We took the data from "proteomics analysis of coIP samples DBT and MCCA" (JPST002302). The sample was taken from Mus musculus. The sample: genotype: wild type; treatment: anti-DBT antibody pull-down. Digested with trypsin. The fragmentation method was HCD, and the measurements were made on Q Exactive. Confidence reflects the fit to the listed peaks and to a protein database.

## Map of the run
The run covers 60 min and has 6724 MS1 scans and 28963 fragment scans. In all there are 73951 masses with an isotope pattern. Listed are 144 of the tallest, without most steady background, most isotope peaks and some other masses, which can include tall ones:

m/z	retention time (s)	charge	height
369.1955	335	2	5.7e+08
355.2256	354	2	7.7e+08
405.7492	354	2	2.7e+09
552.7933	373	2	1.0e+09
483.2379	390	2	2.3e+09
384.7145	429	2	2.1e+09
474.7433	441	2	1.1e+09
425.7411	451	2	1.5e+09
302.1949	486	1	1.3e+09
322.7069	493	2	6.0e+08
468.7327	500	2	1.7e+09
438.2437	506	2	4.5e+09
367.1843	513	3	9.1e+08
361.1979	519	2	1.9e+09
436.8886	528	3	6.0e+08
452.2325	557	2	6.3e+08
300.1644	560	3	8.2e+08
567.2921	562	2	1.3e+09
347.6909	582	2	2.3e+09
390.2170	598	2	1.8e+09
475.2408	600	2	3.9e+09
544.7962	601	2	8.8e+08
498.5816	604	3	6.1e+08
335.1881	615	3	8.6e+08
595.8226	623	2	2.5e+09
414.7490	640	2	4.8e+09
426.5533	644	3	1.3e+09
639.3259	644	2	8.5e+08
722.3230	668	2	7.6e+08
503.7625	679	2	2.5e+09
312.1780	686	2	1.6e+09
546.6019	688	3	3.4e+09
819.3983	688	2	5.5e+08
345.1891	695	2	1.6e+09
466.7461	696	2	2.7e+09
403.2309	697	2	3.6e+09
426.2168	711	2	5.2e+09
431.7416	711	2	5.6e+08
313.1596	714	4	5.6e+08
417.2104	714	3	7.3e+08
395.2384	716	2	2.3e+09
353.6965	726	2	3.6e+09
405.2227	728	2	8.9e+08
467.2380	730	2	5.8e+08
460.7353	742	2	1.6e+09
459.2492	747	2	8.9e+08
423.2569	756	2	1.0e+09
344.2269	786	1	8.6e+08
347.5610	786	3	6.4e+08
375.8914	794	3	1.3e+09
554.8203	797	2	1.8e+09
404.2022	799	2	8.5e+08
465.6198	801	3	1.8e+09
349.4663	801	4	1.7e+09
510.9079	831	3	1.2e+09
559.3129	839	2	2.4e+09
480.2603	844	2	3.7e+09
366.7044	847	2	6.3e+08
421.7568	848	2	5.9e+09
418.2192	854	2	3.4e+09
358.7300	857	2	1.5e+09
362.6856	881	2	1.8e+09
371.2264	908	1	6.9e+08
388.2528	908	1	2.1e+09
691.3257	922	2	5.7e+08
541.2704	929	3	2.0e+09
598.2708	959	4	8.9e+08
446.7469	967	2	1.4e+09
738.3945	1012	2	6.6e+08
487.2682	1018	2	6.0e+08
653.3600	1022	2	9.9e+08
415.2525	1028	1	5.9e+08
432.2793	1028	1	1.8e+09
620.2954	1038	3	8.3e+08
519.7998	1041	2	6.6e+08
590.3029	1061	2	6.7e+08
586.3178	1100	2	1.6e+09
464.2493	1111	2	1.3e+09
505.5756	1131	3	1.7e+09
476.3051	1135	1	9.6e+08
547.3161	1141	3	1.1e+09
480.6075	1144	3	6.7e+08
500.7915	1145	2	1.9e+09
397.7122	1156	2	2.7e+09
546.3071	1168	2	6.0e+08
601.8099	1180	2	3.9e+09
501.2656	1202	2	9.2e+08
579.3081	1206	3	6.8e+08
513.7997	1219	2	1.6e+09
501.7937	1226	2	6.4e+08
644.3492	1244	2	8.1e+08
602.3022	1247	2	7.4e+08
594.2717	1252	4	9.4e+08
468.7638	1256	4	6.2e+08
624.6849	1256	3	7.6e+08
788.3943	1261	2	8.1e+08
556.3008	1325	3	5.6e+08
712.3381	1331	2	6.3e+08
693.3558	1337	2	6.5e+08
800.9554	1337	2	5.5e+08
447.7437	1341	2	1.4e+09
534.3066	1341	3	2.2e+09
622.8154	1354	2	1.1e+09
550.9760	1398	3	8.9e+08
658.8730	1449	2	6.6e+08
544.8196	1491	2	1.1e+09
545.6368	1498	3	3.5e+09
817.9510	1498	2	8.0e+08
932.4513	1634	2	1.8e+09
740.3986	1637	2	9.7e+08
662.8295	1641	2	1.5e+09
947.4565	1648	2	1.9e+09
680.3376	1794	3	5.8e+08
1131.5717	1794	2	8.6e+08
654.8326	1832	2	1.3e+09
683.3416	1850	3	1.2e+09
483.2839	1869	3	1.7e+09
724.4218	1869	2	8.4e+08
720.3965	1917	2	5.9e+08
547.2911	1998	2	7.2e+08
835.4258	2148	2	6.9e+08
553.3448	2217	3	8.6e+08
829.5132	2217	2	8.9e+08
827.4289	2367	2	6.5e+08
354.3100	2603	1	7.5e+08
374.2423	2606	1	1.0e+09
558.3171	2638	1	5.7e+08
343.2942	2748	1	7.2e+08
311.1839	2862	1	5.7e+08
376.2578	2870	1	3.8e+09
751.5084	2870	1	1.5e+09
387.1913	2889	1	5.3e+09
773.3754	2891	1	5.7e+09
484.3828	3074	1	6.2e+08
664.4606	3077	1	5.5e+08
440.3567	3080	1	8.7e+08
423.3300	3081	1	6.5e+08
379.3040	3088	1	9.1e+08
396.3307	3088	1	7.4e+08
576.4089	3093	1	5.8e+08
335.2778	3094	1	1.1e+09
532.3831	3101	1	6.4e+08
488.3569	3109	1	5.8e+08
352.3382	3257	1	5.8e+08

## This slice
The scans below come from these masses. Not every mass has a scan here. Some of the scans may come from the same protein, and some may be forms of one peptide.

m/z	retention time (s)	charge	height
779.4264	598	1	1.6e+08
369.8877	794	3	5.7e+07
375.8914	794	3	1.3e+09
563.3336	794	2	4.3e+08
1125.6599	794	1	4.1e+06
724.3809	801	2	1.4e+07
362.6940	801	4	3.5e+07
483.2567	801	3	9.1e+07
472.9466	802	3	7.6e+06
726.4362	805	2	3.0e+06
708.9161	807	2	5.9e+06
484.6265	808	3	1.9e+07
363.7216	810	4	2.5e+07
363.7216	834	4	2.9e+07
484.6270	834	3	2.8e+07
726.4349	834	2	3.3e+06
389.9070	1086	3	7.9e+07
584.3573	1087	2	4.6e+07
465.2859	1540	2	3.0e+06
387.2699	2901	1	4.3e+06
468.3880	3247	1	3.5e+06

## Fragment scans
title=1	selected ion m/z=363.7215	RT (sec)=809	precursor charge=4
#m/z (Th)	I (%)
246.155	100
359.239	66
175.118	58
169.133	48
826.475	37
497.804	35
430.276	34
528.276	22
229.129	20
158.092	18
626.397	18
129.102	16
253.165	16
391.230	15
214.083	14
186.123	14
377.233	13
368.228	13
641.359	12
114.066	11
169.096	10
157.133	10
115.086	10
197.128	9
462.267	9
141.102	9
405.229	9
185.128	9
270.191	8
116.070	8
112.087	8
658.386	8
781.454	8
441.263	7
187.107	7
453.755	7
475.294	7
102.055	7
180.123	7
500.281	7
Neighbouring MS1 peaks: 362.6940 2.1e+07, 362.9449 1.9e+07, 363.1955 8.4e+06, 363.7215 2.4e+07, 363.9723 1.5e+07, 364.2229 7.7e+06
What each peak is: imm. E at 102.055, imm. R-NH3 at 112.087, internal AL-CO at 157.133, y1-NH3 at 158.092, internal PV-CO at 169.133, y1 at 175.118, y3++ at 180.123, internal AL at 185.128, internal PV at 197.128, y2-NH3 at 229.129, y2 at 246.155, b2-NH3 at 253.165, b2 at 270.191, y3 at 359.239, b6-NH3++ at 405.229, y4 at 430.276, b7-NH3++ at 453.755, b7++ at 462.267, a4 at 500.281, b4 at 528.276, y6 at 626.397, b5 at 641.359, b6 at 826.475
Top candidate: LREELK[+57.0215]PVALAR
Estimated confidence: 0.90
From: Lipoamide acyltransferase component of branched-chain alpha-keto acid dehydrogenase complex, mitochondrial (Dbt, P53395)

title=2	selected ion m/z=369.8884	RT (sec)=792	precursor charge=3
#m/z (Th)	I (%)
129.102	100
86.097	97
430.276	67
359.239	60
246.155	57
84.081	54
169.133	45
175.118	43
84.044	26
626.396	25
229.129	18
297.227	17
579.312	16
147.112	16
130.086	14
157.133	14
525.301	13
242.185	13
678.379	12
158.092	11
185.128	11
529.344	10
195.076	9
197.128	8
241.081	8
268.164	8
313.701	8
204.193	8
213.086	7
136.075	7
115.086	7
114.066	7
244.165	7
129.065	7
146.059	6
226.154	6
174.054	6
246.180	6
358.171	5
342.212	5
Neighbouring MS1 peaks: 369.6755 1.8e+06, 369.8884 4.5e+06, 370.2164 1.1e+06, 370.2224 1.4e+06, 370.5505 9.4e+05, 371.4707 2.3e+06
What each peak is: imm. E-H2O at 84.044, imm. K-NH3 at 84.081, imm. L/I at 86.097, internal AL-CO at 157.133, y1-NH3 at 158.092, internal PV-CO at 169.133, y1 at 175.118, internal AL at 185.128, internal PV at 197.128, a2 at 213.086, internal KP at 226.154, y2-NH3 at 229.129, b2 at 241.081, internal LK at 242.185, y2 at 246.155, internal PVA at 268.164, y6++ at 313.701, y3-NH3 at 342.212, y3 at 359.239, y4 at 430.276, y5 at 529.344, b5 at 579.312, y6 at 626.396, b6 at 678.379
Top candidate: EE[-18.0106]LKPVALAR
Estimated confidence: 0.45
Runners-up: E[-18.0106]ELKPVALAR (prob. 0.45)
From: Lipoamide acyltransferase component of branched-chain alpha-keto acid dehydrogenase complex, mitochondrial (Dbt, P53395)

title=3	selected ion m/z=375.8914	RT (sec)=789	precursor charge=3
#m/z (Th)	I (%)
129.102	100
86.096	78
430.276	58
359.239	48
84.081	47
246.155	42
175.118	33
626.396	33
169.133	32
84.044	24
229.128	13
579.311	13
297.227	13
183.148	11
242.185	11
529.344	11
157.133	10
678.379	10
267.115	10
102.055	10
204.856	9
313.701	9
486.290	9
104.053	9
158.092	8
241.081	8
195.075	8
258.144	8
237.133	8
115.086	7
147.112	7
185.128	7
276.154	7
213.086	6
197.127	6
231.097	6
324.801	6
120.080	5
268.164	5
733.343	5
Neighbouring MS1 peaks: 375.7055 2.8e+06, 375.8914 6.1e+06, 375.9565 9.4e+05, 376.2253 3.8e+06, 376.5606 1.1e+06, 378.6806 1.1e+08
Compared with scan 1, this peptide measures about 326.20 Da lighter. Recurring here: that scan's y1, y2, y3, y4 and y6.
What each peak is: imm. E-H2O at 84.044, imm. K-NH3 at 84.081, imm. L/I at 86.096, a1 at 102.055, internal AL-CO at 157.133, y1-NH3 at 158.092, internal PV-CO at 169.133, y1 at 175.118, internal AL at 185.128, internal PV at 197.127, y2-NH3 at 229.128, a2 at 231.097, b2-H2O at 241.081, internal LK at 242.185, y2 at 246.155, internal PVA at 268.164, y6++ at 313.701, y3 at 359.239, y4 at 430.276, y5 at 529.344, b5-H2O at 579.311, y6 at 626.396, b6-H2O at 678.379
Top candidate: EELKPVALAR
Estimated confidence: 0.99
From: Lipoamide acyltransferase component of branched-chain alpha-keto acid dehydrogenase complex, mitochondrial (Dbt, P53395)

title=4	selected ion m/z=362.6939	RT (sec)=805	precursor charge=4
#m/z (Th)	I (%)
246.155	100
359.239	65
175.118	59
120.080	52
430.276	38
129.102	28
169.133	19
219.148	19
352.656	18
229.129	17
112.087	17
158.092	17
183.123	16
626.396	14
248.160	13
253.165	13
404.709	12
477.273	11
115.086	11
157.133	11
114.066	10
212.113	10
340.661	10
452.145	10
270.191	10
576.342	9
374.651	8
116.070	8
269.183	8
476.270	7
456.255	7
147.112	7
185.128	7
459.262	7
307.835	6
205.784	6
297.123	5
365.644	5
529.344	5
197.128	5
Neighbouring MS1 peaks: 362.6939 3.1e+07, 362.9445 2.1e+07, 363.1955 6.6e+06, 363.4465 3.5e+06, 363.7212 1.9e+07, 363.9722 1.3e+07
Compared with scan 1, the neutral mass is about 4.11 Da lighter. Recurring here: that scan's b2, y1, y2, y3, y4 and y6.
What each peak is: imm. R-NH3 at 112.087, internal AL-CO at 157.133, y1-NH3 at 158.092, internal PV-CO at 169.133, y1 at 175.118, internal AL at 185.128, internal PV at 197.128, y2-NH3 at 229.129, y2 at 246.155, b2-NH3 at 253.165, b2 at 270.191, y3 at 359.239, y4 at 430.276, b3 at 452.145, y5 at 529.344, y6 at 626.396
Top candidate: LREELKPVALAR with an iron(III) ion in place of three protons (+52.911 Da) (unlocalised)
Estimated confidence: 0.90
From: Lipoamide acyltransferase component of branched-chain alpha-keto acid dehydrogenase complex, mitochondrial (Dbt, P53395)

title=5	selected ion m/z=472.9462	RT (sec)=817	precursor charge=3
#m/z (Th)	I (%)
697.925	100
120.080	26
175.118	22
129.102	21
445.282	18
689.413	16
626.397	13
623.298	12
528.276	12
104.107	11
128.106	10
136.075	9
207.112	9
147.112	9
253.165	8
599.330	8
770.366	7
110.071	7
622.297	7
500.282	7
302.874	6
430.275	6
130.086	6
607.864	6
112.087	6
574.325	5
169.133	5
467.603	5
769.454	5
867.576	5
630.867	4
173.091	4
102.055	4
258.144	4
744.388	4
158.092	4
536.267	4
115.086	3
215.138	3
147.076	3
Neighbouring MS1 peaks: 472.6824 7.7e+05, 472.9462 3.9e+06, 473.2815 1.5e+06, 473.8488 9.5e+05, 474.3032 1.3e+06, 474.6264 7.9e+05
What each peak is: imm. E at 102.055, imm. R-NH3 at 112.087, y1-NH3 at 158.092, y1 at 175.118, b2-NH3 at 253.165, y4 at 430.275, y10++ at 574.325, y6 at 626.397, y8 at 867.576
Top candidate: LREELKPVALAR with a sodium ion in place of a proton (+21.982 Da) (unlocalised)
Estimated confidence: 0.40
From: Lipoamide acyltransferase component of branched-chain alpha-keto acid dehydrogenase complex, mitochondrial (Dbt, P53395), if the peptide is right

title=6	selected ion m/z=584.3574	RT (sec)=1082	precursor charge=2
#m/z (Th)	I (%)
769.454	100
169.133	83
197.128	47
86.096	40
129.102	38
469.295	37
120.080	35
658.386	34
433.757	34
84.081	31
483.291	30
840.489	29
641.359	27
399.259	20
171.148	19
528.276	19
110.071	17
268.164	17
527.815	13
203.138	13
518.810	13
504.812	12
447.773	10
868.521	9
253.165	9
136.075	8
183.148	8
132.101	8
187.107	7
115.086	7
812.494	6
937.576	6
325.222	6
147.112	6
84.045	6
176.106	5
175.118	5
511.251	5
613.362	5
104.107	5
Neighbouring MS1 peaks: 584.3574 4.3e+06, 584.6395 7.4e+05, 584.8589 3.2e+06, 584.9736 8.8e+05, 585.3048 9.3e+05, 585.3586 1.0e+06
What each peak is: imm. E-H2O at 84.045, imm. K-NH3 at 84.081, imm. L/I at 86.096, y1 at 132.101, internal PV-CO at 169.133, internal PV at 197.128, y2 at 203.138, b2-NH3 at 253.165, internal PVA at 268.164, internal KPV at 325.222, y4 at 399.259, b7++ at 433.757, b8++ at 483.291, b4-NH3 at 511.251, b9++ at 518.810, y9++ at 527.815, b4 at 528.276, a5 at 613.362, b5 at 641.359, b6 at 769.454
Top candidate: LREELKPVAL
Estimated confidence: 0.99
From: Lipoamide acyltransferase component of branched-chain alpha-keto acid dehydrogenase complex, mitochondrial (Dbt, P53395)

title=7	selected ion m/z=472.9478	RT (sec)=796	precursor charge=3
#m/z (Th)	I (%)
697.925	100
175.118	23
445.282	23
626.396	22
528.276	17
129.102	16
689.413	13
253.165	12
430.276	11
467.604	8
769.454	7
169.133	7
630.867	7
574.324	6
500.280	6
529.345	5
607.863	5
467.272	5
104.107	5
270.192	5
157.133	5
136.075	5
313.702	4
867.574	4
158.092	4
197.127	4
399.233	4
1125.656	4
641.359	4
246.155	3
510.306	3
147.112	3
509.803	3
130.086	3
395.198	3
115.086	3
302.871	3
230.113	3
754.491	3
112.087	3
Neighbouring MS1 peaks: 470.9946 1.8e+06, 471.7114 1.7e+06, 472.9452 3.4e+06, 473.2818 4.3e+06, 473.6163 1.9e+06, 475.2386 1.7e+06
Relative to scan 1, the neutral mass is about 35.04 Da lighter. Shared peaks include that scan's b2, y1, y2, y4 and y6.
What each peak is: imm. R-NH3 at 112.087, y1-NH3 at 158.092, y1 at 175.118, y2 at 246.155, b2-NH3 at 253.165, b2 at 270.192, y6++ at 313.702, b3 at 399.233, y4 at 430.276, parent-NH3+++ at 467.272, parent-NH3+++ isotope at 467.604, y9++ at 509.803, y9++ isotope at 510.306, y5 at 529.345, y10++ at 574.324, y6 at 626.396, y7 at 754.491, y8 at 867.574
Top candidate: LREELKPVALAR + a sodium ion in place of a proton (+21.982 Da) (site open)
Estimated confidence: 0.90
From: Lipoamide acyltransferase component of branched-chain alpha-keto acid dehydrogenase complex, mitochondrial (Dbt, P53395)

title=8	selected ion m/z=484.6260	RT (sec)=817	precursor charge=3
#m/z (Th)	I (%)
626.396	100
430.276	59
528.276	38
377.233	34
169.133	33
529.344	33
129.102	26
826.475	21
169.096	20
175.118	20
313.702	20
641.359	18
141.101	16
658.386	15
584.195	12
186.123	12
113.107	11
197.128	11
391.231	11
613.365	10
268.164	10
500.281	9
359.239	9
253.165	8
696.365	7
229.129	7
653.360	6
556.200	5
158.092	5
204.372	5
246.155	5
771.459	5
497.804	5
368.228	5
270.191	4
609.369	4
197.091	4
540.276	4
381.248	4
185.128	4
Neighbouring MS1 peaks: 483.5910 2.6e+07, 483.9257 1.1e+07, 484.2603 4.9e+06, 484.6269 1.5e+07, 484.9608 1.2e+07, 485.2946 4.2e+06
Same neutral mass as scan 1, at another charge and at about the same time. Recurring here: scan 1's b4, b5, b6, y1, y2, y3, y4 and y6.
What each peak is: y1-NH3 at 158.092, internal PV-CO at 169.133, y1 at 175.118, internal AL at 185.128, internal PV at 197.128, y2-NH3 at 229.129, y2 at 246.155, b2-NH3 at 253.165, internal PVA at 268.164, b2 at 270.191, y6++ at 313.702, y3 at 359.239, internal PVAL at 381.248, y4 at 430.276, a4 at 500.281, b4 at 528.276, y5 at 529.344, y6-NH3 at 609.369, a5 at 613.365, y6 at 626.396, b5 at 641.359, b6 at 826.475
Top candidate: LREELK[+57.0215]PVALAR
Estimated confidence: 0.90
From: Lipoamide acyltransferase component of branched-chain alpha-keto acid dehydrogenase complex, mitochondrial (Dbt, P53395)

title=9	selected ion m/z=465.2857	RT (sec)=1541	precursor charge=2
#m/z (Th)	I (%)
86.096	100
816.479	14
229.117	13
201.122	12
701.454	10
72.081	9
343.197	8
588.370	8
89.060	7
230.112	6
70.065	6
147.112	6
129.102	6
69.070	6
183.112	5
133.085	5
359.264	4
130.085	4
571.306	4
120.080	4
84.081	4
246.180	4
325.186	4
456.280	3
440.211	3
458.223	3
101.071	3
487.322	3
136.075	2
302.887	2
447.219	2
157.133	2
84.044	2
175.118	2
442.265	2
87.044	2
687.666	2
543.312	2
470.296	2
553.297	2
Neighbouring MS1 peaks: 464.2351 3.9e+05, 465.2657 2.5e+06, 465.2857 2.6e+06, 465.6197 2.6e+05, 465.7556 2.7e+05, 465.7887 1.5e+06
What each peak is: imm. V at 72.081, imm. Q-NH3 at 84.044, imm. K-NH3 at 84.081, imm. L/I at 86.096, imm. Q at 101.071, y1-H2O at 129.102, y1-NH3 at 130.085, y1 at 147.112, a2 at 201.122, b2 at 229.117, internal TQ at 230.112, y2 at 246.180, internal LTQ-H2O at 325.186, internal LTQ at 343.197, y3 at 359.264, internal TQLV at 442.265, parent-H2O++ at 456.280, internal DLTQ at 458.223, y4-NH3 at 470.296, y4 at 487.322, a5 at 543.312, b5-H2O at 553.297, b5 at 571.306, y5 at 588.370, y6 at 701.454, y7 at 816.479
Top candidate: IDLTQLVK
Estimated confidence: 0.99
From: Lipoamide acyltransferase component of branched-chain alpha-keto acid dehydrogenase complex, mitochondrial (Dbt, P53395)

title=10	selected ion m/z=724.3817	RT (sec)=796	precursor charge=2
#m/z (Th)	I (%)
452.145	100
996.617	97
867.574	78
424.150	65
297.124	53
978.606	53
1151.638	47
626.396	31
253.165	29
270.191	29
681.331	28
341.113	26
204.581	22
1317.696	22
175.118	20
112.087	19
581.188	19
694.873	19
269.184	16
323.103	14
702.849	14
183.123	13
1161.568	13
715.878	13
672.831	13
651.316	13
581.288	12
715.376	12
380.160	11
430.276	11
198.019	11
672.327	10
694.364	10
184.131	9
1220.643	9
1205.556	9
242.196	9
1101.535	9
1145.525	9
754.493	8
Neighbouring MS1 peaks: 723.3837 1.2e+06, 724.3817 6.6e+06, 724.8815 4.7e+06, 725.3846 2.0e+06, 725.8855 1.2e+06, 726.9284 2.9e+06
Same neutral mass as scan 4, in a different charge state and at about the same time. Recurring here: scan 4's b2, b3, y1, y4 and y6.
What each peak is: imm. R-NH3 at 112.087, y1 at 175.118, a2 at 242.196, b2-NH3 at 253.165, b2 at 270.191, a3 at 424.150, y4 at 430.276, b3 at 452.145, b4 at 581.188, y6 at 626.396, parent-H2O++ at 715.376, parent-H2O++ isotope at 715.878, y7 at 754.493, y8 at 867.574, y9-H2O at 978.606, y9 at 996.617
Top candidate: LREELKPVALAR with an iron(III) ion in place of three protons (+52.911 Da) (unlocalised)
Estimated confidence: 0.90
From: Lipoamide acyltransferase component of branched-chain alpha-keto acid dehydrogenase complex, mitochondrial (Dbt, P53395)

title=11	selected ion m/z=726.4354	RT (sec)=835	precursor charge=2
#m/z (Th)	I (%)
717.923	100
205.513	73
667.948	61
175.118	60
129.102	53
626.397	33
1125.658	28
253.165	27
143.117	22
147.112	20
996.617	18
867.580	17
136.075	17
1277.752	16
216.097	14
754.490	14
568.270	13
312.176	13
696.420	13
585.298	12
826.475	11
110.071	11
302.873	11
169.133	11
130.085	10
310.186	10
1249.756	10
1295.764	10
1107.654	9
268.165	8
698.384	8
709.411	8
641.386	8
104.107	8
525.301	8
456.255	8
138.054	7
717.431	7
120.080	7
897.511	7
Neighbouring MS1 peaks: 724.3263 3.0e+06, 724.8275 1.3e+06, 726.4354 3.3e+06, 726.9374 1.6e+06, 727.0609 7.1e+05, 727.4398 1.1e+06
The same neutral mass as scan 8, in a different charge state and at about the same time. A modification may sit on another residue here, which would move the fragments between the two sites. The peaks in common include that scan's b6, y1 and y6.
What each peak is: a1 at 143.117, y1 at 175.118, internal PVA at 268.165, b2-NH3 at 310.186, b3 at 456.255, b4-NH3 at 568.270, b4 at 585.298, y6 at 626.397, y11++ at 641.386, b5 at 698.384, parent-H2O++ at 717.431, parent-NH3++ at 717.923, y7 at 754.490, b6 at 826.475, y8 at 867.580, y9 at 996.617, y10-H2O at 1107.654, y10 at 1125.658, a11 at 1249.756, b11 at 1277.752
Top candidate: [+57.0215]-LREELKPVALAR
Estimated confidence: 0.85
From: Lipoamide acyltransferase component of branched-chain alpha-keto acid dehydrogenase complex, mitochondrial (Dbt, P53395)

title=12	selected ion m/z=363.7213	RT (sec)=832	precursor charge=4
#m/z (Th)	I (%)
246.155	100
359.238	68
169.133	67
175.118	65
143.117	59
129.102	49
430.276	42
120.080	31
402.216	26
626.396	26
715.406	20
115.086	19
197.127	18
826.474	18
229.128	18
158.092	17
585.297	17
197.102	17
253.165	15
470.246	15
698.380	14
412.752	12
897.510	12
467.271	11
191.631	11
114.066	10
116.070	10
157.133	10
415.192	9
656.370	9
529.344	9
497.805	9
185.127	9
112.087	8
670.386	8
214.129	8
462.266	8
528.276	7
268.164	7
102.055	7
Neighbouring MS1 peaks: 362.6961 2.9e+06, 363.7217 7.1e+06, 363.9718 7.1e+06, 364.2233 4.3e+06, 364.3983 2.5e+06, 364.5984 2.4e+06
What each peak is: imm. E at 102.055, imm. R-NH3 at 112.087, a1 at 143.117, internal AL-CO at 157.133, y1-NH3 at 158.092, internal PV-CO at 169.133, y1 at 175.118, internal AL at 185.127, internal PV at 197.127, y2-NH3 at 229.128, y2 at 246.155, internal PVA at 268.164, y3 at 359.238, internal REE at 415.192, y4 at 430.276, b7++ at 462.266, internal REEL at 528.276, y5 at 529.344, b4 at 585.297, y6 at 626.396, a5 at 670.386, b5 at 698.380, b6 at 826.474
Top candidate: [+57.0215]-LREELKPVALAR
Estimated confidence: 0.35
Runners-up: LREE[+57.0215]LKPVALAR (prob. 0.15); LRE[+57.0215]ELKPVALAR (prob. 0.15); LREELK[+57.0215]PVALAR (prob. 0.05)
From: Lipoamide acyltransferase component of branched-chain alpha-keto acid dehydrogenase complex, mitochondrial (Dbt, P53395), if the peptide is right

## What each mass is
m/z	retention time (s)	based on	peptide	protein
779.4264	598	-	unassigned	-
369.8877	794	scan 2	EE[-18.0106]LKPVALAR (site uncertain)	Dbt
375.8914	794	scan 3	EELKPVALAR	Dbt
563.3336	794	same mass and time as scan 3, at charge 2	EELKPVALAR	Dbt
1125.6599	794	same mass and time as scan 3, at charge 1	EELKPVALAR	Dbt
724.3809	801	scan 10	LREELKPVALAR with an iron(III) ion in place of three protons (+52.911 Da) (unlocalised)	Dbt
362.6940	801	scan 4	LREELKPVALAR, carrying an iron(III) ion in place of three protons (+52.911 Da) at an undetermined site	Dbt
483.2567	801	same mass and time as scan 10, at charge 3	LREELKPVALAR with an iron(III) ion in place of three protons (+52.911 Da); the site is not settled	Dbt
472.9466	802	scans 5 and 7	LREELKPVALAR, carrying a sodium ion in place of a proton (+21.982 Da) at an undetermined site	Dbt
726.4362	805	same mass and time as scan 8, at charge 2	LREELK[+57.0215]PVALAR	Dbt
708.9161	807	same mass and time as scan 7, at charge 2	LREELKPVALAR plus a sodium ion in place of a proton (+21.982 Da), site not determined	Dbt
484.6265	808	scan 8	LREELK[+57.0215]PVALAR	Dbt
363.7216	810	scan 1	LREELK[+57.0215]PVALAR	Dbt
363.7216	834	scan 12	[+57.0215]-LREELKPVALAR (only a guess)	Dbt, if the peptide is right
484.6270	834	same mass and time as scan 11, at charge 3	[+57.0215]-LREELKPVALAR	Dbt
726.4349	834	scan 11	[+57.0215]-LREELKPVALAR	Dbt
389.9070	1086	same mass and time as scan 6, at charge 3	LREELKPVAL	Dbt
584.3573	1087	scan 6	LREELKPVAL	Dbt
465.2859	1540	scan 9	IDLTQLVK	Dbt
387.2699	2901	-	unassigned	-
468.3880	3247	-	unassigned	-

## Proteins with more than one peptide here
- Scans 1, 2, 3, 4, 6, 7, 8, 9, 10 and 11: 4 peptides of Lipoamide acyltransferase component of branched-chain alpha-keto acid dehydrogenase complex, mitochondrial (Dbt, P53395). These scans cover residues 282-301 of its 482 residues. Scans 5 and 12 may belong here too.